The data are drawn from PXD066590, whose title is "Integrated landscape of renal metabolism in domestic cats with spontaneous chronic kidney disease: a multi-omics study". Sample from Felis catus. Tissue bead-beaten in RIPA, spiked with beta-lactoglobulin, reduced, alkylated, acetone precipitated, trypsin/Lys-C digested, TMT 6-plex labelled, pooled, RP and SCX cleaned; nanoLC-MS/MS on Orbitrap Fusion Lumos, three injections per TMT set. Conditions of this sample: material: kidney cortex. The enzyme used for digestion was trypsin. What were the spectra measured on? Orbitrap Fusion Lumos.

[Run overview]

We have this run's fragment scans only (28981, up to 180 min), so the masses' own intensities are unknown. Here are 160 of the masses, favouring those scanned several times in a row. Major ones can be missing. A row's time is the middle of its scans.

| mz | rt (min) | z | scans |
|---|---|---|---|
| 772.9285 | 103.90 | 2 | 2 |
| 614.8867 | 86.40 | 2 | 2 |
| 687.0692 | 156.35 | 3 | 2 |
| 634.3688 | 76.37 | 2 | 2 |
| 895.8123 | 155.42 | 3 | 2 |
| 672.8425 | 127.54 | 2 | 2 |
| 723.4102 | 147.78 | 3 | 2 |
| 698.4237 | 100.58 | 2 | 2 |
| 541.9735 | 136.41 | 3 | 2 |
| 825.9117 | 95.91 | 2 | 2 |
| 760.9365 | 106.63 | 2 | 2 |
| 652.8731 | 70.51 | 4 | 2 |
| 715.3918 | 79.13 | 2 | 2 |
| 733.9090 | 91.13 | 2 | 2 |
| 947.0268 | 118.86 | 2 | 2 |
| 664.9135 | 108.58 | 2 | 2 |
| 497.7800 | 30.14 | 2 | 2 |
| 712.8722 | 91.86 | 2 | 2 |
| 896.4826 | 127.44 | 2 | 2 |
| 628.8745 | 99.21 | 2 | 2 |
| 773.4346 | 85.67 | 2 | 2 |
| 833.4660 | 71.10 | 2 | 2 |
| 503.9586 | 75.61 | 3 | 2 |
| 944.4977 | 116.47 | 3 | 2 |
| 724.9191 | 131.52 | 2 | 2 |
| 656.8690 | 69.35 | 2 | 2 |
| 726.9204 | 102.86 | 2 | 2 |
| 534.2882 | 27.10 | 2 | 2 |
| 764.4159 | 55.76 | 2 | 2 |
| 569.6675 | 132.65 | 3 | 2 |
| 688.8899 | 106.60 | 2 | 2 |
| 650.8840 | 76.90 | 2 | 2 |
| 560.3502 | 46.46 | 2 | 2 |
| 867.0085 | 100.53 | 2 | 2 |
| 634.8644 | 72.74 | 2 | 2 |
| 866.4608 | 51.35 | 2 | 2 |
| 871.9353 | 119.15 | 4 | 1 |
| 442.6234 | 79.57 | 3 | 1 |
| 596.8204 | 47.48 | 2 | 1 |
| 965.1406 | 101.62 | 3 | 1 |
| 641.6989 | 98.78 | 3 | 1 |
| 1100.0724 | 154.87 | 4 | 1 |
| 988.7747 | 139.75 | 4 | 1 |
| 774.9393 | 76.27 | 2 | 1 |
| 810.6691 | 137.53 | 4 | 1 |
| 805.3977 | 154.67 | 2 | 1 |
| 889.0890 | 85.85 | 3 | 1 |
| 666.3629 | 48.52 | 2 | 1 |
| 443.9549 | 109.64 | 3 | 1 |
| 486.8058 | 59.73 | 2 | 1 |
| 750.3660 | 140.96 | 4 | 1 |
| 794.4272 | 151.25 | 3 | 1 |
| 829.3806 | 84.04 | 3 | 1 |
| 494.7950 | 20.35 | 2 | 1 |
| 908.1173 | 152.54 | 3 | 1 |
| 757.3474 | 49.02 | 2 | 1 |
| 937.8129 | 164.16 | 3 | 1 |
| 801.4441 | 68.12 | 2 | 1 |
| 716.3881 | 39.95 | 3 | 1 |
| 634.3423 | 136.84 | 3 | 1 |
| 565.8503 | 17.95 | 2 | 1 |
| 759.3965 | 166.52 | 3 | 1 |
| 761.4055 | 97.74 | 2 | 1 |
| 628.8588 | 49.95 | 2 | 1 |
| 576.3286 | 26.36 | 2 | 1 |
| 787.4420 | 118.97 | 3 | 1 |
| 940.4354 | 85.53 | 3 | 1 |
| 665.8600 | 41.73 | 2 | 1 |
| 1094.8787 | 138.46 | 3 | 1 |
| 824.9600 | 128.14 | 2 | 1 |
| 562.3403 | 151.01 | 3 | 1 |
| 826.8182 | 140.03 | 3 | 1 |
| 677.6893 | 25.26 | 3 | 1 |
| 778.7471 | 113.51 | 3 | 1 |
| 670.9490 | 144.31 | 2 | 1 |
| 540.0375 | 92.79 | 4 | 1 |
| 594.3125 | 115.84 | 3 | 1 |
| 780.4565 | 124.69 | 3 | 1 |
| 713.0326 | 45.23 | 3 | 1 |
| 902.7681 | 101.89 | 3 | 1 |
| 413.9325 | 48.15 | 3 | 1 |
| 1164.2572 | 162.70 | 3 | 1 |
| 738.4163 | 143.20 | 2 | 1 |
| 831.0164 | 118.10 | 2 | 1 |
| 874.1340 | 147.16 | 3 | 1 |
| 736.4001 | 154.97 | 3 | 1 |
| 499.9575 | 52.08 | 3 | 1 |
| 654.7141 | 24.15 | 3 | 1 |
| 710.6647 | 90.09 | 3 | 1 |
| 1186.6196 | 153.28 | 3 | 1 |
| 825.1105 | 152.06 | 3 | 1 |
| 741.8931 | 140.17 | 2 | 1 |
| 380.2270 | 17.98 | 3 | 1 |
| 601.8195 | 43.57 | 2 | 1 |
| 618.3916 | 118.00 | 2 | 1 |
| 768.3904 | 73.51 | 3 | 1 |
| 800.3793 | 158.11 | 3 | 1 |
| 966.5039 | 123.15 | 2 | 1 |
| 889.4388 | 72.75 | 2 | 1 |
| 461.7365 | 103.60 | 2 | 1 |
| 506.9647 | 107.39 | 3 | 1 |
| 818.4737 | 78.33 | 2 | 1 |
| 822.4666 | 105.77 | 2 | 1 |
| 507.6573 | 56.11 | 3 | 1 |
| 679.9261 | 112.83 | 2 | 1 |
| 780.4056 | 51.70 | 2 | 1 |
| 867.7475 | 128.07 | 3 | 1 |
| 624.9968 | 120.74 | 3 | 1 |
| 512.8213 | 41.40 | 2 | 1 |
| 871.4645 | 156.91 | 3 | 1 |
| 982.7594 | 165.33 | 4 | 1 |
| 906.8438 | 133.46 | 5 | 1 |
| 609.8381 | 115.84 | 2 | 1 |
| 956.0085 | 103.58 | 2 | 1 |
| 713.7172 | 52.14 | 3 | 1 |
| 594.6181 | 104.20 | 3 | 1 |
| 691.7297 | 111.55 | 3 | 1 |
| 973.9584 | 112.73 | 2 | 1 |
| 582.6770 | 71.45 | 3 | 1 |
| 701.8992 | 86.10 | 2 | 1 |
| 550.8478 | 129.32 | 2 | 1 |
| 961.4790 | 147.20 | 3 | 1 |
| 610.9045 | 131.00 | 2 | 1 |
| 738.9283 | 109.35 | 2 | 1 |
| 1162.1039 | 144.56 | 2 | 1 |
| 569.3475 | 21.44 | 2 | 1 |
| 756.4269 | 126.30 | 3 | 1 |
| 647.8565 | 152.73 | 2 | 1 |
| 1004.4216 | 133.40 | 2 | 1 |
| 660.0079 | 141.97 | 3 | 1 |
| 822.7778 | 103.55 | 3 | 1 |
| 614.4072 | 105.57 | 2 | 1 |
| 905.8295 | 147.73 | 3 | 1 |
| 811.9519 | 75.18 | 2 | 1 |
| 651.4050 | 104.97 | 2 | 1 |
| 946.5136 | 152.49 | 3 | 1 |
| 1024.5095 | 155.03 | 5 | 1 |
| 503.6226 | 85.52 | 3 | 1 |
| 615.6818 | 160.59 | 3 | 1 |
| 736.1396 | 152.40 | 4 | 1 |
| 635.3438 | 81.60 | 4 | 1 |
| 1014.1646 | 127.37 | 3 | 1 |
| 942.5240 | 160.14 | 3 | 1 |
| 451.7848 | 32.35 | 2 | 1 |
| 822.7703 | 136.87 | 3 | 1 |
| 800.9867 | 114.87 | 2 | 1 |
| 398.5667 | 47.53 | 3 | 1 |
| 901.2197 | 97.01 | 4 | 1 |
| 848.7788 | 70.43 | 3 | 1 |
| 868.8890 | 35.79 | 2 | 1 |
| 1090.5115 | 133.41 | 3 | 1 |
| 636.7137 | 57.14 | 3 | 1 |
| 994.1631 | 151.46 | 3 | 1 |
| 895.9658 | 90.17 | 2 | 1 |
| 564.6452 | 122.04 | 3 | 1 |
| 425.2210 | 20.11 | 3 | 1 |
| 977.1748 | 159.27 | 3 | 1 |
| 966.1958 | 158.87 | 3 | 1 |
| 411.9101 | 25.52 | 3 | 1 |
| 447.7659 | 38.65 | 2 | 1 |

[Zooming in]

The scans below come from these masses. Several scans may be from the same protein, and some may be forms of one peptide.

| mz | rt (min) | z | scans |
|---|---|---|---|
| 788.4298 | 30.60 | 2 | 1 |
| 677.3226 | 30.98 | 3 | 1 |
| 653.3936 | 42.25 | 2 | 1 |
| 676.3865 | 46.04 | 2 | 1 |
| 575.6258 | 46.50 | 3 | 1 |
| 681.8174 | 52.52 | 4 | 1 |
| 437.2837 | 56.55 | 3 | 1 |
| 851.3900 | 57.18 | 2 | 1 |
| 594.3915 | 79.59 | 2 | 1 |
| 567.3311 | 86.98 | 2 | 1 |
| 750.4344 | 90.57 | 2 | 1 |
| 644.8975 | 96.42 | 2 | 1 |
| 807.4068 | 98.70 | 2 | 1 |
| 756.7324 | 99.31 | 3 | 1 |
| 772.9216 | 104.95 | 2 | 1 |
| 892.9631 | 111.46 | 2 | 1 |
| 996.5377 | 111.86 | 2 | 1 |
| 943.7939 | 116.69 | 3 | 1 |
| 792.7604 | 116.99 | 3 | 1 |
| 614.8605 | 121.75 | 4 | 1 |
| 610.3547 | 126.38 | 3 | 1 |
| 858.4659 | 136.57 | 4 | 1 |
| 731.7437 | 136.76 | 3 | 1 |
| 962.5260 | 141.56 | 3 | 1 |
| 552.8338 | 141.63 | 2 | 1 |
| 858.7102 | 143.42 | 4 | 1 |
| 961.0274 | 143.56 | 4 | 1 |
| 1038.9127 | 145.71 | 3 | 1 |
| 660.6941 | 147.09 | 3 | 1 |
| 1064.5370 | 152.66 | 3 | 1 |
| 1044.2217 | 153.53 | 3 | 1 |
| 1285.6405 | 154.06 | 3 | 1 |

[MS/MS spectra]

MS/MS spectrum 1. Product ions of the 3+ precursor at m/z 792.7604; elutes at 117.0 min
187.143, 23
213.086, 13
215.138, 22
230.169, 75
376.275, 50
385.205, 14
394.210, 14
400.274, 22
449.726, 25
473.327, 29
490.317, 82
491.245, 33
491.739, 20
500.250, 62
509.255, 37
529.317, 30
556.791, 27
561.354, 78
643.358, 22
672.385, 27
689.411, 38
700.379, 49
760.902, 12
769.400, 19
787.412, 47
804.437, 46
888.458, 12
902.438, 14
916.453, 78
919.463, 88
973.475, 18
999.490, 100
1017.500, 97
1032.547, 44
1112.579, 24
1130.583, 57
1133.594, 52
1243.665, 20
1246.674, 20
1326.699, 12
Identified fragments: 999.490 is b8-H2O, 1017.500 is b8, 919.463 is y6, 490.317 is y2, 916.453 is b7, 561.354 is y3, 230.169 is cleaved tag, 1130.583 is b9, 1133.594 is y8, 376.275 is y1, 700.379 is b5, 787.412 is b6, 804.437 is y5, 1032.547 is y7, 689.411 is y4, 529.317 is b3, 672.385 is y4-NH3, 1112.579 is b9-H2O, 187.143 is int TL-CO, 215.138 is int TL, 400.274 is b2, 643.358 is b4, 1246.674 is y9, 1243.665 is b10, 769.400 is b6-H2O, 394.210 is y5-NH3²⁺, 902.438 is y6-NH3, 888.458 is a7, 1326.699 is b11-H2O
Putative peptide: [TMT6plex]-AVENGSETLLTLDDQANK[TMT6plex]
Assignment confidence: 0.99
Also possible: none
Protein: PID domain-containing protein (DAB2, A0ABI8A4V7)

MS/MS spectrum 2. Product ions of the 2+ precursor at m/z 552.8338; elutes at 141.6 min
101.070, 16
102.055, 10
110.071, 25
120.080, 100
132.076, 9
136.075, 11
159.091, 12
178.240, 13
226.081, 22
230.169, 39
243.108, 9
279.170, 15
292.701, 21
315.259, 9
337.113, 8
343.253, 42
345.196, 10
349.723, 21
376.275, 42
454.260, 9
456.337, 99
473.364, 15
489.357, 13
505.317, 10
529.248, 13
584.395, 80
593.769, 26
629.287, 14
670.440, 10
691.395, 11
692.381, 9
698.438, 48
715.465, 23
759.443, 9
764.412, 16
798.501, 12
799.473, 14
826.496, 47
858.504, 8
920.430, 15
Identified fragments: 120.080 is imm. F, 456.337 is b2, 584.395 is b3, 698.438 is b4, 826.496 is b5, 343.253 is b1, 230.169 is cleaved tag, 101.070 is imm. Q, 279.170 is y2, 798.501 is a5, 670.440 is a4, 243.108 is int QN, 315.259 is a1
Putative peptide: [TMT6plex]-LIQNQFI
Assignment confidence: 0.98
Also possible: none
Protein: Threonine synthase N-terminal domain-containing protein (THNSL1, A0ABI7YCG1)

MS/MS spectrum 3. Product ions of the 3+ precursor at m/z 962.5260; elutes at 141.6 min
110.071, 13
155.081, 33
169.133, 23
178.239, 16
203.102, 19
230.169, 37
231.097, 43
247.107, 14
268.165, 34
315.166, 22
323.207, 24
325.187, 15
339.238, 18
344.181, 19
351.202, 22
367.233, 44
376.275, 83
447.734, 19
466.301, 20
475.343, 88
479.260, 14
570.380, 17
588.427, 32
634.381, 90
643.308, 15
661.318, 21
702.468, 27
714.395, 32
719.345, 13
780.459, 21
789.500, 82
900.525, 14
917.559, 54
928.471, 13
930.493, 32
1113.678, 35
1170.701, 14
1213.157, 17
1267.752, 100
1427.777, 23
Identified fragments: 1267.752 is y10, 634.381 is y10²⁺, 475.343 is y2, 376.275 is y1, 789.500 is y5, 917.559 is y6, 367.233 is int PGIV, 231.097 is b2, 230.169 is cleaved tag, 1113.678 is y8, 268.165 is int PGI, 155.081 is int PG, 714.395 is y11²⁺, 588.427 is y3, 702.468 is y4, 1427.777 is y11, 351.202 is int PGPV, 315.166 is int SNI, 661.318 is b6-H2O, 466.301 is int PGIVV, 203.102 is a2, 344.181 is b3, 325.187 is int PVQ, 1170.701 is y9, 900.525 is y6-NH3, 479.260 is int PGPVQ, 928.471 is b9-H2O
Putative peptide: TELATYPGIVVSNIC[Carbamidomethyl]PGPVQSNIVK[TMT6plex]
Assignment confidence: 0.99
Also possible: none
Protein: Dehydrogenase/reductase 7 (DHRS7, A0ABI7ZD10)

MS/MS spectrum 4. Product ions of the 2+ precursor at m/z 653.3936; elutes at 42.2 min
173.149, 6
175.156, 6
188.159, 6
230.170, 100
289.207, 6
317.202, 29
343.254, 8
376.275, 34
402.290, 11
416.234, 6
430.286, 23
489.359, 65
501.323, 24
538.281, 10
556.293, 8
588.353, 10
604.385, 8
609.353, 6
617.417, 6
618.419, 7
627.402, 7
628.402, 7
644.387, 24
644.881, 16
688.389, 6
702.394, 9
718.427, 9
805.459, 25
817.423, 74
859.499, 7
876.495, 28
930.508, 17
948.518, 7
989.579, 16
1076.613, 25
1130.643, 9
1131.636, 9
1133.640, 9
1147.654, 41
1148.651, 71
Identified fragments: 230.170 is cleaved tag, 817.423 is b6, 489.359 is y2, 376.275 is y1, 317.202 is b1, 876.495 is y6, 805.459 is y5, 644.387 is prec-H2O²⁺, 501.323 is b3, 430.286 is b2, 930.508 is b7, 989.579 is y7, 644.881 is prec-NH3²⁺, 402.290 is a2, 588.353 is b4, 702.394 is b5, 718.427 is y4, 604.385 is y3, 289.207 is a1
Putative peptide: [TMT6plex]-SLASNDLK[TMT6plex]
Assignment confidence: 0.99
Also possible: none
Protein: 3-hydroxyisobutyryl-CoA hydrolase (HIBCH, A0ABI7ZCK7)

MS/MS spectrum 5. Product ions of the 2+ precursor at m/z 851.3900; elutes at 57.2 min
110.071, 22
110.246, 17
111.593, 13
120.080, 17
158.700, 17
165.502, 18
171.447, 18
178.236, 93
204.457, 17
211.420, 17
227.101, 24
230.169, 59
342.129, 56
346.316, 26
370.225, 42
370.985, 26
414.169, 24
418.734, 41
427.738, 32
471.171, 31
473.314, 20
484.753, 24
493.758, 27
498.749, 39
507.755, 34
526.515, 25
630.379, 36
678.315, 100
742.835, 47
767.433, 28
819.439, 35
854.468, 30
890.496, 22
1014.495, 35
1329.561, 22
Identified fragments: 678.315 is b9²⁺, 230.169 is cleaved tag, 342.129 is int PED, 742.835 is b10²⁺, 498.749 is b6-H2O²⁺, 630.379 is b3, 1014.495 is b6, 507.755 is b6²⁺, 471.171 is int PEDE, 854.468 is b5, 767.433 is b4, 110.071 is imm. H
Putative peptide: [TMT6plex]-LTWHSC[Carbamidomethyl]PEDEAQ
Assignment confidence: 0.99
Also possible: none
Protein: Chromobox 3 (CBX3, A0ABI7XN01)

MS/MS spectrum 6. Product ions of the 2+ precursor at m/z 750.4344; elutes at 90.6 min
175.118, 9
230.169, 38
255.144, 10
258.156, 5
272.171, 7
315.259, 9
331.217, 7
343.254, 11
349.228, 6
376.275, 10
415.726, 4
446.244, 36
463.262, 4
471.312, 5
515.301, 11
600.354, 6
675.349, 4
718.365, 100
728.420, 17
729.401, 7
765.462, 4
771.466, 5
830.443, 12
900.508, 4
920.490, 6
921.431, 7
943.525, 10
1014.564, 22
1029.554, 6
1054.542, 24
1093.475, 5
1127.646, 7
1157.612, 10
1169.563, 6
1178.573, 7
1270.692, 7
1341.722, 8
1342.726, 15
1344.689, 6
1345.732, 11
Identified fragments: 230.169 is cleaved tag, 1014.564 is b7, 830.443 is b5, 343.254 is b1, 255.144 is y2-NH3, 943.525 is b6, 1157.612 is y10, 315.259 is a1, 175.118 is y1, 272.171 is y2, 729.401 is b4, 1127.646 is b8, 1029.554 is y9, 600.354 is b3, 771.466 is y7, 471.312 is b2, 900.508 is y8
Putative peptide: [TMT6plex]-LQEETLAITPR
Assignment confidence: 0.99
Also possible: none
Protein: Villin-1 (VIL1, A0ABI7YPH3)

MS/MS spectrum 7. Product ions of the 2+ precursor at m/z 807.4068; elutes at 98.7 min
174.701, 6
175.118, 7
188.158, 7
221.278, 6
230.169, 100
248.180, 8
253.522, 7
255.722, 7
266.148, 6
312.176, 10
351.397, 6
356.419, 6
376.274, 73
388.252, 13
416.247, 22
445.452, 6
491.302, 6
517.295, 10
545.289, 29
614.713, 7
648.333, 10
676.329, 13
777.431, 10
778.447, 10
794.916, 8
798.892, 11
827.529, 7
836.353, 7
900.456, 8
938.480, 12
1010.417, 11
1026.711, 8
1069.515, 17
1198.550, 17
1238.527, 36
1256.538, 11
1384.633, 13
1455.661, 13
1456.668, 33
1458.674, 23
Identified fragments: 230.169 is cleaved tag, 376.274 is y1, 1238.527 is b8, 545.289 is b2, 416.247 is b1, 1069.515 is y7, 1198.550 is y8, 388.252 is a1, 676.329 is b3, 938.480 is y6, 1010.417 is b6, 798.892 is prec-NH3²⁺, 517.295 is a2, 648.333 is a3, 778.447 is y5, 836.353 is b4, 491.302 is y2
Putative peptide: [TMT6plex]-WEMC[Carbamidomethyl]SSIDK[TMT6plex]
Assignment confidence: 0.99
Also possible: none
Protein: Alpha-L-fucosidase (FUCA1, A0ABI8ANH3)

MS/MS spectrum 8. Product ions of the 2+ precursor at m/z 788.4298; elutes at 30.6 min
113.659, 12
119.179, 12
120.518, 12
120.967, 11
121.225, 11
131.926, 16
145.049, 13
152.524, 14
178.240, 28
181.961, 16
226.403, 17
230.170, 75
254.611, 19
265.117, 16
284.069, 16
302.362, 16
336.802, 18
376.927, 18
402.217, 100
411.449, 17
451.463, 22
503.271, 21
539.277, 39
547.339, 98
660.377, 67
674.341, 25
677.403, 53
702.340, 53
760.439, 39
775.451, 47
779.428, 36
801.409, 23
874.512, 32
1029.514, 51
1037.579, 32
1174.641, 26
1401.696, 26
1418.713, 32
Identified fragments: 402.217 is b2, 547.339 is y3, 230.170 is cleaved tag, 702.340 is b4, 1029.514 is b7, 775.451 is y5, 539.277 is b3, 779.428 is prec-H2O²⁺, 1037.579 is y7, 874.512 is y6, 1174.641 is y8, 674.341 is a4, 801.409 is b5
Putative peptide: [TMT6plex]-GDHYVLN[Deamidated]GNK[TMT6plex]
Assignment confidence: 0.99
Also possible: none
Protein: Isovaleryl-CoA dehydrogenase, mitochondrial (IVD, A0ABI7Y7Z3)

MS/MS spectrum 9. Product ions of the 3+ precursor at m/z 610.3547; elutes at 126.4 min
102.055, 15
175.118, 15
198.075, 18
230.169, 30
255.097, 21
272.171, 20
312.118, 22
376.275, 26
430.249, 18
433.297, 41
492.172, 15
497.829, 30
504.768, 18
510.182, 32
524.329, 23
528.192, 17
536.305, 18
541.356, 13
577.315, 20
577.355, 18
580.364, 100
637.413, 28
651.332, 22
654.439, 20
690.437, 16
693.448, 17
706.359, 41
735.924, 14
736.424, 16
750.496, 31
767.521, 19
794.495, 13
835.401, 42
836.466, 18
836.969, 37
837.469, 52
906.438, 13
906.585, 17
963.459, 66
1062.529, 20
Identified fragments: 963.459 is b7, 835.401 is b5, 706.359 is b4, 750.496 is y6-NH3, 230.169 is cleaved tag, 497.829 is y9²⁺, 637.413 is y5-NH3, 524.329 is y4-NH3, 272.171 is y2, 577.315 is b3, 654.439 is y5, 1062.529 is b8, 767.521 is y6, 430.249 is b2, 906.585 is y8-NH3, 736.424 is y13²⁺+i, 175.118 is y1, 102.055 is imm. E, 735.924 is y13²⁺, 906.438 is b6, 541.356 is y4
Putative peptide: [TMT6plex]-EAFEEAGVLLLRPR
Assignment confidence: 0.99
Also possible: none
Protein: Acyl-coenzyme A diphosphatase NUDT19 (NUDT19, A0ABI7W7I0)

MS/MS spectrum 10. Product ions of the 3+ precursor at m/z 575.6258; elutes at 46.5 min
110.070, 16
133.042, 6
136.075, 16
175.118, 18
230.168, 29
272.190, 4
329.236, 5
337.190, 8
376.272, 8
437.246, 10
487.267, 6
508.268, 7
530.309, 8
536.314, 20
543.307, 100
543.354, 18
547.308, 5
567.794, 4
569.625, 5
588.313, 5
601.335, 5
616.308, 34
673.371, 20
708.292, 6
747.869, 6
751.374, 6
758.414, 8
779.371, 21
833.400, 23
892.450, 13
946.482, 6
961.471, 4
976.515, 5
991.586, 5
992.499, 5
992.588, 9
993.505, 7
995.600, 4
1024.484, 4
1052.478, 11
Identified fragments: 616.308 is b3, 230.168 is cleaved tag, 833.400 is y6, 779.371 is b4, 673.371 is y5, 536.314 is y4, 175.118 is y1, 110.070 is imm. H, 136.075 is imm. Y, 892.450 is b5, 1052.478 is b6, 437.246 is y3, 337.190 is y5²⁺, 133.042 is imm. C(cam), 946.482 is y7, 487.267 is b2, 751.374 is a4, 588.313 is a3, 1024.484 is a6
Putative peptide: [TMT6plex]-EQEYLC[Carbamidomethyl]HVYVR
Assignment confidence: 0.99
Also possible: none
Protein: YKT6 v-SNARE homolog (YKT6, A0ABI7XEQ1)

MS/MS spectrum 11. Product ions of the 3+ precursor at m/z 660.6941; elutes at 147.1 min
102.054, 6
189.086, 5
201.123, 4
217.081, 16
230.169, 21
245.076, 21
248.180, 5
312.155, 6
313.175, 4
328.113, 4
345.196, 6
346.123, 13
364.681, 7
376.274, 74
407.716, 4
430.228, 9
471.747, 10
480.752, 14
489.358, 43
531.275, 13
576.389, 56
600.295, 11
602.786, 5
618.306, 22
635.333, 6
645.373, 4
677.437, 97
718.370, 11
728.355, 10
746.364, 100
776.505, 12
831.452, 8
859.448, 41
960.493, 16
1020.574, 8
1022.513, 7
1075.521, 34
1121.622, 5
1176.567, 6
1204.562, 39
Identified fragments: 746.364 is b4, 677.437 is y4, 376.274 is y1, 576.389 is y3, 489.358 is y2, 859.448 is b5, 1204.562 is b8, 1075.521 is b7, 618.306 is b3, 245.076 is int DE, 230.169 is cleaved tag, 217.081 is int TD, 960.493 is b6, 531.275 is b2, 346.123 is int TDE, 776.505 is y5, 718.370 is a4, 600.295 is b3-H2O, 728.355 is b4-H2O, 430.228 is int SQIT, 831.452 is a5, 1020.574 is y7, 102.054 is imm. E, 345.196 is b1, 1176.567 is a8, 189.086 is int TS, 1121.622 is y8, 201.123 is int VT, 328.113 is int TDE-H2O
Putative peptide: [TMT6plex]-DWSQITDEVTSLK[TMT6plex]
Assignment confidence: 0.99
Also possible: none
Protein: Villin-1 (VIL1, A0ABI7YPH3)

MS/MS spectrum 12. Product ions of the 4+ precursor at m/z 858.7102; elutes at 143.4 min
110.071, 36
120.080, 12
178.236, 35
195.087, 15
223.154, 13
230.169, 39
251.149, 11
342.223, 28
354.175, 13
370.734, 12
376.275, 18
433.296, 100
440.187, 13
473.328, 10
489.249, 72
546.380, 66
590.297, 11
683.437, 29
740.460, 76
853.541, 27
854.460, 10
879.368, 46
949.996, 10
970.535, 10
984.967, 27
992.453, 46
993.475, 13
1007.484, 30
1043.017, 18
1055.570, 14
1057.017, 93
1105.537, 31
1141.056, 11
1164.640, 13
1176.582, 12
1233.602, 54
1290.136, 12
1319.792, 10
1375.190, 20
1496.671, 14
Identified fragments: 433.296 is y2, 1057.017 is b14²⁺, 740.460 is y5, 489.249 is b3, 546.380 is y3, 1233.602 is b18²⁺, 992.453 is b7, 879.368 is b6, 230.169 is cleaved tag, 110.071 is imm. H, 1105.537 is b8, 1007.484 is b13²⁺, 683.437 is y4, 342.223 is y4²⁺, 853.541 is y6, 1375.190 is b21²⁺, 376.275 is y1, 195.087 is int GH, 1496.671 is b11, 354.175 is int PAAN, 223.154 is int HL-CO, 370.734 is y5²⁺, 1290.136 is b19²⁺, 120.080 is imm. F, 1176.582 is b17²⁺, 590.297 is b4, 251.149 is int HL, 1141.056 is b16²⁺, 1319.792 is y11, 854.460 is prec-NH3⁴⁺
Putative peptide: [TMT6plex]-GSN[Deamidated]TC[Carbamidomethyl]ELIFEDC[Carbamidomethyl]K[TMT6plex]VPAANILGHLGK[TMT6plex]
Assignment confidence: 0.95
Also possible: none
Protein: Isovaleryl-CoA dehydrogenase, mitochondrial (IVD, A0ABI7Y7Z3)

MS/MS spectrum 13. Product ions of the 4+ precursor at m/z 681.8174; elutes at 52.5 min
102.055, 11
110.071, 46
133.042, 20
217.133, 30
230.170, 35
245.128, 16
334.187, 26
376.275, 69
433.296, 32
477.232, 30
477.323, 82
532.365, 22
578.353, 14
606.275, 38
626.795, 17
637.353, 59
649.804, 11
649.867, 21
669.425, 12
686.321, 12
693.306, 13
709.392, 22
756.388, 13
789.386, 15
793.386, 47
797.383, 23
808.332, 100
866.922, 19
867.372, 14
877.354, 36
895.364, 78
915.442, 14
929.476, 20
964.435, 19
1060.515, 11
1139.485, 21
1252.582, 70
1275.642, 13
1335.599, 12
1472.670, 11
Identified fragments: 808.332 is b5, 477.323 is y2, 895.364 is b6, 1252.582 is y9, 376.275 is y1, 637.353 is y3, 793.386 is y12²⁺, 110.071 is imm. H, 606.275 is b3, 877.354 is b6-H2O, 230.170 is cleaved tag, 477.232 is b2, 217.133 is int PF-CO, 334.187 is int PVH, 797.383 is y4, 1139.485 is b8, 133.042 is imm. C(cam), 964.435 is b16²⁺, 866.922 is y13²⁺, 626.795 is y9²⁺, 245.128 is int PF, 915.442 is y14²⁺, 867.372 is a6, 693.306 is b4, 686.321 is y10-H2O²⁺, 1335.599 is b10, 1472.670 is b11, 102.055 is imm. E
Putative peptide: [TMT6plex]-SC[Carbamidomethyl]ESDSPFPVHPGTAEC[Carbamidomethyl]C[Carbamidomethyl]TK[TMT6plex]
Assignment confidence: 0.99
Also possible: none
Protein: Vitamin D-binding protein (GC, A0ABI7XRM3)

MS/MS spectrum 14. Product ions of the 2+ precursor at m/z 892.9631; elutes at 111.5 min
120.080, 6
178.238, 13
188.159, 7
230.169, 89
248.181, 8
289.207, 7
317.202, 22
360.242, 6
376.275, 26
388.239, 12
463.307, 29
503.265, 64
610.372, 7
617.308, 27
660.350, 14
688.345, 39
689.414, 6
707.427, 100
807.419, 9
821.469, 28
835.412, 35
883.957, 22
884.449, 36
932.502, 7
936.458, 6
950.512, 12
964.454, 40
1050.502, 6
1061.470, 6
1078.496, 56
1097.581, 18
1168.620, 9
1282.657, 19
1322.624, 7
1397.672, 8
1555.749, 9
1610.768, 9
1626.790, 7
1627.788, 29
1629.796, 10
Identified fragments: 707.427 is y4, 230.169 is cleaved tag, 503.265 is b3, 1078.496 is b8, 964.454 is b7, 688.345 is b5, 884.449 is prec-NH3²⁺, 835.412 is b6, 463.307 is y2, 821.469 is y5, 617.308 is b4, 376.275 is y1, 883.957 is prec-H2O²⁺, 317.202 is b1, 1282.657 is y9, 1097.581 is y7, 660.350 is a5, 950.512 is y6, 388.239 is b2, 1168.620 is y8, 807.419 is a6, 932.502 is y6-H2O, 1322.624 is b10, 610.372 is y3, 289.207 is a1, 360.242 is a2, 120.080 is imm. F, 1050.502 is a8, 1061.470 is b8-NH3, 936.458 is a7, 689.414 is y4-H2O
Putative peptide: [TMT6plex]-SADNAFENPFSK[TMT6plex]
Assignment confidence: 0.99
Also possible: none
Protein: PID domain-containing protein (DAB2, A0ABI8A4V7)

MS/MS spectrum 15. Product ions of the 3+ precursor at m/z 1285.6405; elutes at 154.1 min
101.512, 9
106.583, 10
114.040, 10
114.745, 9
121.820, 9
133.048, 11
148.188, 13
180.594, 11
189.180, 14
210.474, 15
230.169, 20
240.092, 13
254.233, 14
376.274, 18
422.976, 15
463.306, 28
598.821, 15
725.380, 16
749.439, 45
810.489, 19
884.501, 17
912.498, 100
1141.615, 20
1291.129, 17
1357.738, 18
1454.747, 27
Identified fragments: 912.498 is b6, 749.439 is b5, 463.306 is y2, 1454.747 is y11, 230.169 is cleaved tag, 1141.615 is y8, 810.489 is y5, 376.274 is y1, 884.501 is a6
Putative peptide: [TMT6plex]-EPPPVYPDLTEVVSC[Carbamidomethyl]QWSSPSETTESFISK[TMT6plex]
Assignment confidence: 0.60
Also possible: none
Protein: Acyl-coenzyme A diphosphatase NUDT19 (NUDT19, A0ABI7W7I0), if the peptide is right

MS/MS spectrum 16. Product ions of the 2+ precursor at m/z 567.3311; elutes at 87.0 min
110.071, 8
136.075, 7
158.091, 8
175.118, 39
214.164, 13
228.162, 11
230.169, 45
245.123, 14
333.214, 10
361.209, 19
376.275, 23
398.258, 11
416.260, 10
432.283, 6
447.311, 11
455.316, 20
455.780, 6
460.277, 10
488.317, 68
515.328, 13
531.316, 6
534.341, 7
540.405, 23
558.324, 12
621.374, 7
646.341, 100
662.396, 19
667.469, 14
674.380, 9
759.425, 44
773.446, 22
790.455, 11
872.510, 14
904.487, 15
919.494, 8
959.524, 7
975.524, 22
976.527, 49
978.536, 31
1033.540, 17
Identified fragments: 646.341 is b4, 488.317 is y4, 230.169 is cleaved tag, 759.425 is b5, 175.118 is y1, 773.446 is y7, 361.209 is b1, 245.123 is y2-NH3, 872.510 is b6, 558.324 is prec-H2O²⁺, 333.214 is a1, 460.277 is b2, 674.380 is y6, 158.091 is y1-NH3, 531.316 is b3, 432.283 is a2
Putative peptide: [TMT6plex]-MVADIISR
Assignment confidence: 0.99
Also possible: none
Protein: Villin-1 (VIL1, A0ABI7YPH3)

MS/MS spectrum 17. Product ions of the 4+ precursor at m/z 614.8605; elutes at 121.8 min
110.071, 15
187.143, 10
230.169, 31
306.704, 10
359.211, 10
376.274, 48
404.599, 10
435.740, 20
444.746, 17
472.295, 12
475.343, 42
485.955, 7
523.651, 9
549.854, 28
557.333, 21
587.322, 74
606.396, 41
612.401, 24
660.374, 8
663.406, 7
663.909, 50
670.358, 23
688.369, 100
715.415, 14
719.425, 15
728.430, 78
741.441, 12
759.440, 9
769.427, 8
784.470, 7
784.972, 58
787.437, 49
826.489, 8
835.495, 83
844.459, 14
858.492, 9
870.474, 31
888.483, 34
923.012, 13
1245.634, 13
Identified fragments: 688.369 is b4, 835.495 is y10²⁺, 728.430 is y8²⁺, 587.322 is b3, 784.972 is y9²⁺, 663.909 is y7²⁺, 787.437 is b5, 376.274 is y1, 475.343 is y2, 606.396 is y6²⁺, 888.483 is b6, 230.169 is cleaved tag, 870.474 is b6-H2O, 549.854 is y5²⁺, 612.401 is y3, 670.358 is b4-H2O, 557.333 is y10³⁺, 719.425 is y8-H2O²⁺, 110.071 is imm. H, 715.415 is int EDIK[TMT6plex], 923.012 is b12²⁺, 1245.634 is b9, 472.295 is b2, 741.441 is y4, 306.704 is y3²⁺, 359.211 is b1, 404.599 is y6³⁺, 523.651 is y9³⁺, 858.492 is b11²⁺, 759.440 is a5, 826.489 is y10-H2O²⁺, 769.427 is b5-H2O, 660.374 is a4, 485.955 is y8³⁺
Putative peptide: [TMT6plex]-ELDTVTLEDIK[TMT6plex]EHVK[TMT6plex]
Assignment confidence: 0.99
Also possible: none
Protein: PCI domain-containing protein (PSMD3, A0ABI7ZCQ9)

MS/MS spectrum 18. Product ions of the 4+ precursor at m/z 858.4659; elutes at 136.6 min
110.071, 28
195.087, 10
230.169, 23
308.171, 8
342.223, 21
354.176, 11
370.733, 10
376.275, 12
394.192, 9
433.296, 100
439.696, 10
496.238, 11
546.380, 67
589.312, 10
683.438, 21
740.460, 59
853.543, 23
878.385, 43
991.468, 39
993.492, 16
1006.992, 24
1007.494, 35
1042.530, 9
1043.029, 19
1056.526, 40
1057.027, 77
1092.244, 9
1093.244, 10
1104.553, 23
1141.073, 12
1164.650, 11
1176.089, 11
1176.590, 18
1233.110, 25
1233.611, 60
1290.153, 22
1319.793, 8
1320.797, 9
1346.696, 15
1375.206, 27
Relative to scan 12, the neutral mass is about 0.98 Da lighter. Shared peaks include that scan's y2, y3, y4, y4²⁺, y5, y5²⁺, y6 and y11. Moved by the same mass, divided by the ion's charge: scan 12's b4 to 589.312, b6 to 878.385, b7 to 991.468, b8 to 1104.553, b13²⁺ to 1006.992.
Identified fragments: 433.296 is y2, 1057.027 is b14²⁺+i, 546.380 is y3, 1233.611 is b9-H2O, 740.460 is y5, 878.385 is b6, 1056.526 is b14²⁺, 991.468 is b7, 1007.494 is b13²⁺+i, 110.071 is imm. H, 1233.110 is b18²⁺, 1006.992 is b13²⁺, 853.543 is y6, 230.169 is cleaved tag, 1104.553 is b8, 342.223 is y4²⁺, 683.438 is y4, 1176.590 is b17²⁺+i, 376.275 is y1, 1176.089 is b17²⁺, 354.176 is int PAAN, 589.312 is b4, 370.733 is y5²⁺, 195.087 is int GH, 1320.797 is y11+i, 308.171 is int LGH, 1319.793 is y11
Putative peptide: [TMT6plex]-GSNTC[Carbamidomethyl]ELIFEDC[Carbamidomethyl]K[TMT6plex]VPAANILGHLGK[TMT6plex]
Assignment confidence: 0.99
Also possible: none
Protein: Isovaleryl-CoA dehydrogenase, mitochondrial (IVD, A0ABI7Y7Z3)

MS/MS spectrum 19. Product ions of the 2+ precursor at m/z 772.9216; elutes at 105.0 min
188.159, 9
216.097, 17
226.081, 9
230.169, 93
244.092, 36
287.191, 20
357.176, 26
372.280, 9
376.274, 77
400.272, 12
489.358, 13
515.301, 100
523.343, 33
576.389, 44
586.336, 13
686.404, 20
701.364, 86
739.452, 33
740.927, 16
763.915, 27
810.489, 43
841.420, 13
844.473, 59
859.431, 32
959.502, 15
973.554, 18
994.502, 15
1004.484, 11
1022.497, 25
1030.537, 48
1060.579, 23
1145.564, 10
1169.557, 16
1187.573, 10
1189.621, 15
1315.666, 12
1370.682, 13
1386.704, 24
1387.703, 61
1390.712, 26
Identified fragments: 515.301 is b3, 230.169 is cleaved tag, 701.364 is b5, 376.274 is y1, 844.473 is y5, 1030.537 is y7, 523.343 is y2, 859.431 is b7, 763.915 is prec-H2O²⁺, 1022.497 is b8, 686.404 is y3, 287.191 is b1, 1169.557 is b9, 994.502 is a8, 959.502 is y6, 586.336 is b4, 841.420 is b7-H2O, 400.272 is b2, 1004.484 is b8-H2O, 1145.564 is y8, 372.280 is a2
Putative peptide: [TMT6plex]-GLDADASYFK[TMT6plex]
Assignment confidence: 0.99
Also possible: none
Protein: Dehydrogenase/reductase 7 (DHRS7, A0ABI7ZD10)

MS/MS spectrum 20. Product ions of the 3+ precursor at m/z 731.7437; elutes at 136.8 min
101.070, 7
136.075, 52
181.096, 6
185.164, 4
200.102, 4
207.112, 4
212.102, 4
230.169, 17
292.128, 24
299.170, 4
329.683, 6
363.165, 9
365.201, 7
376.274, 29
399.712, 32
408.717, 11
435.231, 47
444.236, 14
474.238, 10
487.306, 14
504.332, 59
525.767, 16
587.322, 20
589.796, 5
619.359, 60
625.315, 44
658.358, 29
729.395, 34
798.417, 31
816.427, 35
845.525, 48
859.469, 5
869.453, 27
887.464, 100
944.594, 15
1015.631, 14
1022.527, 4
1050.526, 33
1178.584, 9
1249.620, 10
Identified fragments: 887.464 is b7, 619.359 is y3, 504.332 is y2, 136.075 is imm. Y, 845.525 is y5, 816.427 is b6, 729.395 is b5, 1050.526 is b8, 798.417 is b6-H2O, 376.274 is y1, 658.358 is b4, 869.453 is b7-H2O, 292.128 is int YQ, 587.322 is b3, 230.169 is cleaved tag, 944.594 is y6, 1015.631 is y7, 487.306 is y2-NH3, 474.238 is b2, 1249.620 is b10, 1178.584 is b9, 363.165 is int AYQ, 101.070 is imm. Q, 859.469 is a7, 299.170 is int QAV, 1022.527 is a8, 200.102 is int QA
Putative peptide: [TMT6plex]-DEIAASAYQAVILDQK[TMT6plex]
Assignment confidence: 0.99
Also possible: none
Protein: Villin-1 (VIL1, A0ABI7YPH3)

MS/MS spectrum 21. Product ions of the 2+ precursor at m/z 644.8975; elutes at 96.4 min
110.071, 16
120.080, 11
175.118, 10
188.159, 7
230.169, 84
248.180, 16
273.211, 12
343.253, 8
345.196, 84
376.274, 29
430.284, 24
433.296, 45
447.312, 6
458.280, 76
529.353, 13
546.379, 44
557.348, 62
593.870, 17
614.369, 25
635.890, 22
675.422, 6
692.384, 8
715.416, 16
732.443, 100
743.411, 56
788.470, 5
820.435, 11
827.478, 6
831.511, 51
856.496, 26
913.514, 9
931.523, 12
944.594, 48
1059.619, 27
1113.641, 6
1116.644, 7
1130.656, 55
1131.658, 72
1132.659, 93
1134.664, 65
Identified fragments: 732.443 is y5, 345.196 is b1, 230.169 is cleaved tag, 458.280 is b2, 557.348 is b3, 743.411 is b5, 831.511 is y6, 944.594 is y7, 433.296 is y2, 546.379 is y3, 376.274 is y1, 856.496 is b6, 614.369 is b4, 430.284 is a2, 635.890 is prec-H2O²⁺, 715.416 is y5-NH3, 529.353 is a3, 913.514 is b7, 675.422 is y4
Putative peptide: [TMT6plex]-DLVGELGK[TMT6plex]
Assignment confidence: 0.99
Also possible: none
Protein: Alpha-L-fucosidase (FUCA1, A0ABI8ANH3)

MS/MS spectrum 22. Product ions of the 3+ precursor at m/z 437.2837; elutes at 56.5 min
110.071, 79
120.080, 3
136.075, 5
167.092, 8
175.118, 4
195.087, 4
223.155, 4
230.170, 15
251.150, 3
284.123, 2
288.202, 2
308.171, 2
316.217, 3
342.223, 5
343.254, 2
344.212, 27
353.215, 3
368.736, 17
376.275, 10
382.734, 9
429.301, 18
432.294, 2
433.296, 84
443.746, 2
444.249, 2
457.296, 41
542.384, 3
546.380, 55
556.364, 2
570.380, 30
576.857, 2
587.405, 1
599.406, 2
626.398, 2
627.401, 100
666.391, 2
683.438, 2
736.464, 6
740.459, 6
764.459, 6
Against scan 18, the neutral mass is about 2121.01 Da lighter. Shared peaks include scan 18's y1, y2, y3, y4, y4²⁺ and y5.
Identified fragments: 627.401 is b4, 433.296 is y2, 110.071 is imm. H, 546.380 is y3, 457.296 is b2, 570.380 is b3, 344.212 is b1, 429.301 is a2, 230.170 is cleaved tag, 376.275 is y1, 382.734 is b5²⁺, 167.092 is int GH-CO, 736.464 is a5, 764.459 is b5, 740.459 is y5, 342.223 is y4²⁺, 223.155 is int HL-CO, 195.087 is int GH, 251.150 is int HL, 316.217 is a1, 542.384 is a3, 683.438 is y4, 599.406 is a4, 308.171 is int LGH
Putative peptide: [TMT6plex]-NILGHLGK[TMT6plex]
Assignment confidence: 0.99
Also possible: none
Protein: Isovaleryl-CoA dehydrogenase, mitochondrial (IVD, A0ABI7Y7Z3)

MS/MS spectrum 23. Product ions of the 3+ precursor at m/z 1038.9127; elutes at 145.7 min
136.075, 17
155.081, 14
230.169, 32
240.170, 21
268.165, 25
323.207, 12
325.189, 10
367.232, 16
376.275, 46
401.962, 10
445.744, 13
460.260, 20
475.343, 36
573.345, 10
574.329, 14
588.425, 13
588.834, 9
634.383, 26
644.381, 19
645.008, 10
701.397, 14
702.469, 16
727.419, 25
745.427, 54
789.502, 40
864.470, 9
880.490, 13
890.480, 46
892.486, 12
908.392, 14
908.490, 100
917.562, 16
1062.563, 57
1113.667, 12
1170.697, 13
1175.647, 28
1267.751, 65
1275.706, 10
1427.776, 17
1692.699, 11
Compared with scan 3, the neutral mass is about 229.16 Da heavier. Shared peaks include that scan's y4, y5, y6, y8, y9, y10, y10²⁺ and y11. Shifted by that mass: that scan's b2 to 460.260, b3 to 573.345.
Identified fragments: 908.490 is b6, 1267.751 is y10, 1062.563 is b8, 745.427 is b5, 376.275 is y1, 890.480 is b6-H2O, 789.502 is y5, 475.343 is y2, 230.169 is cleaved tag, 1175.647 is b9, 634.383 is y10²⁺, 727.419 is b5-H2O, 268.165 is int PGI, 460.260 is b2, 644.381 is b4, 1427.776 is y11, 136.075 is imm. Y, 917.562 is y6, 367.232 is int PGIV, 702.469 is y4, 155.081 is int PG, 588.425 is y3, 880.490 is a6, 1170.697 is y9, 1113.667 is y8, 573.345 is b3, 325.189 is int PVQ
Putative peptide: [TMT6plex]-TELATYPGIVVSNIC[Carbamidomethyl]PGPVQSNIVK[TMT6plex]
Assignment confidence: 0.99
Also possible: none
Protein: Dehydrogenase/reductase 7 (DHRS7, A0ABI7ZD10)

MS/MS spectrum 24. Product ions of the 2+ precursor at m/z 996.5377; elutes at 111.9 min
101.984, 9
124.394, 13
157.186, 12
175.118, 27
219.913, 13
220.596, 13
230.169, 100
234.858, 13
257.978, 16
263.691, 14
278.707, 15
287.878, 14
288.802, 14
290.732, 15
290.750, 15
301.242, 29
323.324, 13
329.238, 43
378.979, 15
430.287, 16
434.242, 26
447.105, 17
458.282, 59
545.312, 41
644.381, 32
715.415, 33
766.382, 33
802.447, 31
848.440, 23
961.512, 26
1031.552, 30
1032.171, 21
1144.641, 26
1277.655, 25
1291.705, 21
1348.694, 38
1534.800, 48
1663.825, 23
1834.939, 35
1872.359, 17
Identified fragments: 230.169 is cleaved tag, 458.282 is b2, 1534.800 is y14, 329.238 is b1, 545.312 is b3, 1348.694 is y12, 715.415 is b5, 644.381 is b4, 802.447 is b6, 1031.552 is b8, 301.242 is a1, 175.118 is y1, 961.512 is y8, 1144.641 is b9, 1277.655 is y11, 1663.825 is y15, 848.440 is y7, 1291.705 is b10, 430.287 is a2
Putative peptide: [TMT6plex]-VESVASTQLFQVQGNR
Assignment confidence: 0.99
Also possible: none
Protein: Villin-1 (VIL1, A0ABI7YPH3)

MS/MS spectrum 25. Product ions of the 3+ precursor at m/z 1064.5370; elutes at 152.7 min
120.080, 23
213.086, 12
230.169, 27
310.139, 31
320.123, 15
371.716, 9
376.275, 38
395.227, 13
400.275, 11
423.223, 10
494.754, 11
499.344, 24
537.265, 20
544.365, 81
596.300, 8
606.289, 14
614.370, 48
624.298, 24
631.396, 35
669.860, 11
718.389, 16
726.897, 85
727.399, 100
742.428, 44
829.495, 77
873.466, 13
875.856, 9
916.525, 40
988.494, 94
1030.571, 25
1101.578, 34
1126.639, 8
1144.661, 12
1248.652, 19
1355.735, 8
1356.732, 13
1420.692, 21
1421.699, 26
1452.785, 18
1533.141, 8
Identified fragments: 727.399 is y12²⁺+i, 988.494 is b7, 726.897 is y12²⁺, 544.365 is y3, 829.495 is y6, 614.370 is b4, 742.428 is b5, 916.525 is y7, 376.275 is y1, 631.396 is y4, 1101.578 is b8, 310.139 is int PPD, 230.169 is cleaved tag, 1421.699 is b11+i, 1030.571 is y8, 624.298 is int PPDLNS, 499.344 is b3, 120.080 is imm. F, 1420.692 is b11, 537.265 is int PPDLN, 1248.652 is b9, 1452.785 is y12, 718.389 is y12-NH3²⁺, 320.123 is int FGD, 873.466 is b6, 1356.732 is y11+i, 213.086 is int PD, 400.275 is b2, 669.860 is y11-NH3²⁺, 423.223 is int PPDL, 1355.735 is y11
Putative peptide: [TMT6plex]-LGVDQMDLFGDMSTPPDLNSPTSPAK[TMT6plex]
Assignment confidence: 0.99
Also possible: none
Protein: PID domain-containing protein (DAB2, A0ABI8A4V7)

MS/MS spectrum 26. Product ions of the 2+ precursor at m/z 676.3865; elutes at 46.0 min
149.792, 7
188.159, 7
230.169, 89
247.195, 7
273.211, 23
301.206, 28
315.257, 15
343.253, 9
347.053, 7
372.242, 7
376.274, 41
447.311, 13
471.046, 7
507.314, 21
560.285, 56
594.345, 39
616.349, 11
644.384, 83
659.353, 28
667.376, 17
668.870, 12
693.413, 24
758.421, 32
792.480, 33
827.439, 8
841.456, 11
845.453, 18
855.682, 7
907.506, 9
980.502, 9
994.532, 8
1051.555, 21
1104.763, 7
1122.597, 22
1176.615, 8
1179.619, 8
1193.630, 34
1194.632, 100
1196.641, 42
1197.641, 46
Identified fragments: 230.169 is cleaved tag, 560.285 is b4, 376.274 is y1, 594.345 is y3, 792.480 is y5, 758.421 is b6, 659.353 is b5, 301.206 is b1, 693.413 is y4, 273.211 is a1, 507.314 is y2, 1051.555 is y8, 845.453 is b7, 667.376 is prec-H2O²⁺, 907.506 is y6, 827.439 is b7-H2O, 994.532 is y7
Putative peptide: [TMT6plex]-AGSDVVSMK[TMT6plex]
Assignment confidence: 0.99
Also possible: none
Protein: Isovaleryl-CoA dehydrogenase, mitochondrial (IVD, A0ABI7Y7Z3)

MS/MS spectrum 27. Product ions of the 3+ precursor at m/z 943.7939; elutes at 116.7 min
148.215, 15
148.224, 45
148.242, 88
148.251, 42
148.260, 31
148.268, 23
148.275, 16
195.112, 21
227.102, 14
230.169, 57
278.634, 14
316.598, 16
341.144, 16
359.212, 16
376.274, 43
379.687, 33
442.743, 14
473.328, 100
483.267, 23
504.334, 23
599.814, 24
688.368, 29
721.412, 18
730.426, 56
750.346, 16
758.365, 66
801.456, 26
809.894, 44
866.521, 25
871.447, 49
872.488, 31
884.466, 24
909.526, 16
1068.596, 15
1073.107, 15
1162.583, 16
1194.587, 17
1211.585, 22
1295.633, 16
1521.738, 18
Identified fragments: 758.365 is b4, 230.169 is cleaved tag, 871.447 is b5, 809.894 is y14²⁺, 379.687 is b4²⁺, 483.267 is y4, 1211.585 is b8, 1521.738 is y13, 1194.587 is y10, 1295.633 is y11, 341.144 is int PEN, 359.212 is b1
Putative peptide: [TMT6plex]-EHFDLPENPPETFYTNSVPNPR
Assignment confidence: 0.90
Also possible: none
Protein: Charged multivesicular body protein 7 (CHMP7, A0ABI8A6X1)

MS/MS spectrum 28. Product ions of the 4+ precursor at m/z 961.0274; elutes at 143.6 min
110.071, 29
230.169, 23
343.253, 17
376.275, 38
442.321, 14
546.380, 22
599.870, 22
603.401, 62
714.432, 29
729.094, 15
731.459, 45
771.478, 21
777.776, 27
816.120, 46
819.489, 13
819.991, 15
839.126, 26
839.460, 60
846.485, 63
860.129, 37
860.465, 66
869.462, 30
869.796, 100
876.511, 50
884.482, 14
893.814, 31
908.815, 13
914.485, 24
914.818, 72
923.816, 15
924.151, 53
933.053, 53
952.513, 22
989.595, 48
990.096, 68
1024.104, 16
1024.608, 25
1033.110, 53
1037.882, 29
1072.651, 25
Identified fragments: 990.096 is b16²⁺+i, 846.485 is y6, 603.401 is y4, 1033.110 is b17²⁺, 933.053 is b15²⁺, 876.511 is b14²⁺, 989.595 is b16²⁺, 816.120 is b20³⁺, 731.459 is y5, 376.275 is y1, 869.462 is b21³⁺, 714.432 is y5-NH3, 110.071 is imm. H, 777.776 is b19³⁺, 1024.608 is b17-H2O²⁺+i, 1072.651 is y8, 230.169 is cleaved tag, 599.870 is b9²⁺, 546.380 is y3, 771.478 is b5, 343.253 is b1, 1024.104 is b17-H2O²⁺, 819.991 is b13²⁺+i, 923.816 is b22³⁺, 442.321 is b2, 819.489 is b13²⁺
Putative peptide: [TMT6plex]-LVVTEVATRPLTQNLLSHEDC[Carbamidomethyl]YILDQGGLK[TMT6plex]
Assignment confidence: 0.99
Also possible: none
Protein: Villin-1 (VIL1, A0ABI7YPH3)

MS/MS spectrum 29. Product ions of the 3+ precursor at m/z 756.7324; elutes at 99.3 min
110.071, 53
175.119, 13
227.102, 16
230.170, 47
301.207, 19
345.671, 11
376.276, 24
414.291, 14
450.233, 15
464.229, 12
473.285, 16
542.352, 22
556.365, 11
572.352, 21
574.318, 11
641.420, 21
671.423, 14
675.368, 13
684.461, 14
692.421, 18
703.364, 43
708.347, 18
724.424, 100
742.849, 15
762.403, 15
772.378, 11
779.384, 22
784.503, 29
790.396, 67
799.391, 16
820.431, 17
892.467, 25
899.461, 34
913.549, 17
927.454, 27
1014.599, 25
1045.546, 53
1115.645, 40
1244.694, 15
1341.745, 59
Identified fragments: 790.396 is b5, 1341.745 is y12, 110.071 is imm. H, 230.170 is cleaved tag, 703.364 is b4, 1115.645 is y10, 899.461 is a6, 784.503 is y7, 927.454 is b6, 1014.599 is y9, 572.352 is y5, 913.549 is y8, 473.285 is y4, 227.102 is int PE, 799.391 is b12²⁺, 1244.694 is y11, 762.403 is a5, 742.849 is b11²⁺, 671.423 is y6, 675.368 is a4, 175.119 is y1, 464.229 is b6²⁺, 574.318 is b3, 772.378 is b5-H2O
Putative peptide: [TMT6plex]-GTWESHPETTELVVLQGR
Assignment confidence: 0.99
Also possible: none
Protein: Guanine nucleotide-binding protein-like 1 (GNL1, A0ABI7ZUY3)

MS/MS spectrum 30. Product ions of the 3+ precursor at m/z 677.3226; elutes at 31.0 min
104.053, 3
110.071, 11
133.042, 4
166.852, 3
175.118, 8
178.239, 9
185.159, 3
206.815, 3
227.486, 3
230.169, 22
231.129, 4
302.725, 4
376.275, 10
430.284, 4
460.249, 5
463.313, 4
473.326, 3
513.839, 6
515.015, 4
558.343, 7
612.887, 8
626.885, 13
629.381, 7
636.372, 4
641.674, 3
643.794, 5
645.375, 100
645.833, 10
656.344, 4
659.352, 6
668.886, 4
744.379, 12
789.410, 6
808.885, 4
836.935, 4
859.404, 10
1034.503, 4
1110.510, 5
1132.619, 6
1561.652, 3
Identified fragments: 230.169 is cleaved tag, 744.379 is y6, 110.071 is imm. H, 859.404 is y7, 175.118 is y1, 629.381 is b4, 558.343 is b3, 789.410 is b5, 1110.510 is y10, 460.249 is y4, 643.794 is b10²⁺, 430.284 is b2, 1034.503 is b8, 133.042 is imm. C(cam), 104.053 is imm. M
Putative peptide: [TMT6plex]-LSQAC[Carbamidomethyl]MGGHDFHEGVR
Assignment confidence: 0.99
Also possible: none
Protein: 3-hydroxyisobutyryl-CoA hydrolase (HIBCH, A0ABI7ZCK7)

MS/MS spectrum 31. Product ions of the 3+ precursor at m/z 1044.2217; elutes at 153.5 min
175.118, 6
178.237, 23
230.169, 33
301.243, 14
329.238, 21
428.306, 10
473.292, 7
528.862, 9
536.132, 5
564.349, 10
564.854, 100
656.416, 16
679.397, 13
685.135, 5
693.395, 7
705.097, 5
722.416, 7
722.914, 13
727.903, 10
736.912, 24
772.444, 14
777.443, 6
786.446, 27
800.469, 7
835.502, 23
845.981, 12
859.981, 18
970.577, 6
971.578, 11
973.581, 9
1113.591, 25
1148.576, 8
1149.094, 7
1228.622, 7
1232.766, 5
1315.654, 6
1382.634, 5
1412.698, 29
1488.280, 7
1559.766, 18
Identified fragments: 564.854 is b6²⁺, 230.169 is cleaved tag, 1412.698 is y12, 786.446 is b10²⁺, 1113.591 is y9, 736.912 is b9²⁺, 835.502 is y7, 329.238 is b1, 859.981 is b11²⁺, 1559.766 is y13, 656.416 is b4, 301.243 is a1, 428.306 is b2, 727.903 is b9-H2O²⁺, 1148.576 is b16²⁺, 693.395 is b8²⁺, 473.292 is int DK[TMT6plex], 722.416 is y6, 1228.622 is y10, 1315.654 is y11, 777.443 is b10-H2O²⁺, 175.118 is y1
Putative peptide: [TMT6plex]-VVLDK[TMT6plex]DPC[Carbamidomethyl]SVFPSDYDLFISLSR
Assignment confidence: 0.99
Also possible: none
Protein: ADP-ribosyl cyclase/cyclic ADP-ribose hydrolase (BST1, A0ABI7YJ19)

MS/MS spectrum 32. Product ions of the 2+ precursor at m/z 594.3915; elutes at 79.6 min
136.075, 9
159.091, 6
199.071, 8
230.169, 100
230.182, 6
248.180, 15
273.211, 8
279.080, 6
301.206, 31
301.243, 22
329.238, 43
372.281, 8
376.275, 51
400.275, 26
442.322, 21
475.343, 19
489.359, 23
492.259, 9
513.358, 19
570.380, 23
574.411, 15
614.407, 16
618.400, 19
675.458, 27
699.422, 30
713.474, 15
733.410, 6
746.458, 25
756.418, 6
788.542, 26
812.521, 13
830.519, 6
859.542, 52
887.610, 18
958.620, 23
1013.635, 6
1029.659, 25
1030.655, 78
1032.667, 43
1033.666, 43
Identified fragments: 230.169 is cleaved tag, 859.542 is y6, 376.275 is y1, 329.238 is b1, 699.422 is b5, 746.458 is y5, 489.359 is y2, 301.243 is a1, 442.322 is b2, 513.358 is b3
Putative peptide: [TMT6plex]-VLADALK[TMT6plex]
Assignment confidence: 0.55
Also possible: none
Protein: Small ribosomal subunit protein uS8 (RPS15A, A0ABI7XCL7), if the peptide is right

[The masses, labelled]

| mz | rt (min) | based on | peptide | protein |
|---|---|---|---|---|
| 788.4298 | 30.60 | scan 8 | [TMT6plex]-GDHYVLN[Deamidated]GNK[TMT6plex] | IVD |
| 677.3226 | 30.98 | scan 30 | [TMT6plex]-LSQAC[Carbamidomethyl]MGGHDFHEGVR | HIBCH |
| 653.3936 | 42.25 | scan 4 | [TMT6plex]-SLASNDLK[TMT6plex] | HIBCH |
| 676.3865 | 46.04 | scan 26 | [TMT6plex]-AGSDVVSMK[TMT6plex] | IVD |
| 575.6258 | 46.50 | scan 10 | [TMT6plex]-EQEYLC[Carbamidomethyl]HVYVR | YKT6 |
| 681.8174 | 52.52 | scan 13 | [TMT6plex]-SC[Carbamidomethyl]ESDSPFPVHPGTAEC[Carbamidomethyl]C[Carbamidomethyl]TK[TMT6plex] | Vitamin D-binding protein (A0ABI7XRM3) |
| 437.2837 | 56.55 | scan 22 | [TMT6plex]-NILGHLGK[TMT6plex] | IVD |
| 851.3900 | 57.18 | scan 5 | [TMT6plex]-LTWHSC[Carbamidomethyl]PEDEAQ | CBX3 |
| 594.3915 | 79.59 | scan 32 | [TMT6plex]-VLADALK[TMT6plex] (uncertain) | RPS15A, if the peptide is right |
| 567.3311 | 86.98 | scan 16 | [TMT6plex]-MVADIISR | VIL1 |
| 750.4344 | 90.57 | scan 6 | [TMT6plex]-LQEETLAITPR | VIL1 |
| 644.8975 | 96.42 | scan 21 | [TMT6plex]-DLVGELGK[TMT6plex] | FUCA1 |
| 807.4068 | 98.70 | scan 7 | [TMT6plex]-WEMC[Carbamidomethyl]SSIDK[TMT6plex] | FUCA1 |
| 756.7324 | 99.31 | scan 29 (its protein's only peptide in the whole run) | [TMT6plex]-GTWESHPETTELVVLQGR | GNL1 (rests on one peptide) |
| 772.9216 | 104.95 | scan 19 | [TMT6plex]-GLDADASYFK[TMT6plex] | DHRS7 |
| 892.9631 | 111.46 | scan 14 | [TMT6plex]-SADNAFENPFSK[TMT6plex] | DAB2 |
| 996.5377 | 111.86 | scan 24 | [TMT6plex]-VESVASTQLFQVQGNR | VIL1 |
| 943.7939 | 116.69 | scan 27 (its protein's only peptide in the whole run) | [TMT6plex]-EHFDLPENPPETFYTNSVPNPR | CHMP7 (rests on one peptide) |
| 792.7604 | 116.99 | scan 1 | [TMT6plex]-AVENGSETLLTLDDQANK[TMT6plex] | DAB2 |
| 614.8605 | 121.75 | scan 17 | [TMT6plex]-ELDTVTLEDIK[TMT6plex]EHVK[TMT6plex] | PSMD3 |
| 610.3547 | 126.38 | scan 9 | [TMT6plex]-EAFEEAGVLLLRPR | NUDT19 |
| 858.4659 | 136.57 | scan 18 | [TMT6plex]-GSNTC[Carbamidomethyl]ELIFEDC[Carbamidomethyl]K[TMT6plex]VPAANILGHLGK[TMT6plex] | IVD |
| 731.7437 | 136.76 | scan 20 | [TMT6plex]-DEIAASAYQAVILDQK[TMT6plex] | VIL1 |
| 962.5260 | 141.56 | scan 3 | TELATYPGIVVSNIC[Carbamidomethyl]PGPVQSNIVK[TMT6plex] | DHRS7 |
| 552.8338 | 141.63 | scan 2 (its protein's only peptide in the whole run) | [TMT6plex]-LIQNQFI | THNSL1 (rests on one peptide) |
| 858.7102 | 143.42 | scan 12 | [TMT6plex]-GSN[Deamidated]TC[Carbamidomethyl]ELIFEDC[Carbamidomethyl]K[TMT6plex]VPAANILGHLGK[TMT6plex] | IVD |
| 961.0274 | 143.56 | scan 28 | [TMT6plex]-LVVTEVATRPLTQNLLSHEDC[Carbamidomethyl]YILDQGGLK[TMT6plex] | VIL1 |
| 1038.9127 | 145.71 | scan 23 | [TMT6plex]-TELATYPGIVVSNIC[Carbamidomethyl]PGPVQSNIVK[TMT6plex] | DHRS7 |
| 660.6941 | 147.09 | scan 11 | [TMT6plex]-DWSQITDEVTSLK[TMT6plex] | VIL1 |
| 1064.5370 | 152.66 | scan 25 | [TMT6plex]-LGVDQMDLFGDMSTPPDLNSPTSPAK[TMT6plex] | DAB2 |
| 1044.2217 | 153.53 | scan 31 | [TMT6plex]-VVLDK[TMT6plex]DPC[Carbamidomethyl]SVFPSDYDLFISLSR | BST1 |
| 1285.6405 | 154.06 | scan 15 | [TMT6plex]-EPPPVYPDLTEVVSC[Carbamidomethyl]QWSSPSETTESFISK[TMT6plex] (uncertain) | NUDT19, if the peptide is right |

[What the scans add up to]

- Scans 1, 14 and 25: 3 peptides of PID domain-containing protein (DAB2, A0ABI8A4V7). These scans cover residues 188-205, 208-233 and 511-522 of its 551 residues.
- Scans 3, 19 and 23: 2 peptides of Dehydrogenase/reductase 7 (DHRS7, A0ABI7ZD10). These scans cover residues 219-243 and 323-332 of its 339 residues.
- Scans 4 and 30: 2 peptides of 3-hydroxyisobutyryl-CoA hydrolase (HIBCH, A0ABI7ZCK7). These scans cover residues 364-379 and 410-417 of its 418 residues.
- Scans 6, 11, 16, 20, 24 and 28: 6 peptides of Villin-1 (VIL1, A0ABI7YPH3). These scans cover residues 265-294, 454-469, 509-524, 572-579, 610-620 and 737-749 of its 827 residues.
- Scans 7 and 21: 2 peptides of Alpha-L-fucosidase (FUCA1, A0ABI8ANH3). These scans cover residues 158-165 and 288-296 of its 461 residues.
- Scans 8, 12, 18, 22 and 26: 4 peptides of Isovaleryl-CoA dehydrogenase, mitochondrial (IVD, A0ABI7Y7Z3). These scans cover residues 175-183, 190-199 and 253-277 of its 429 residues.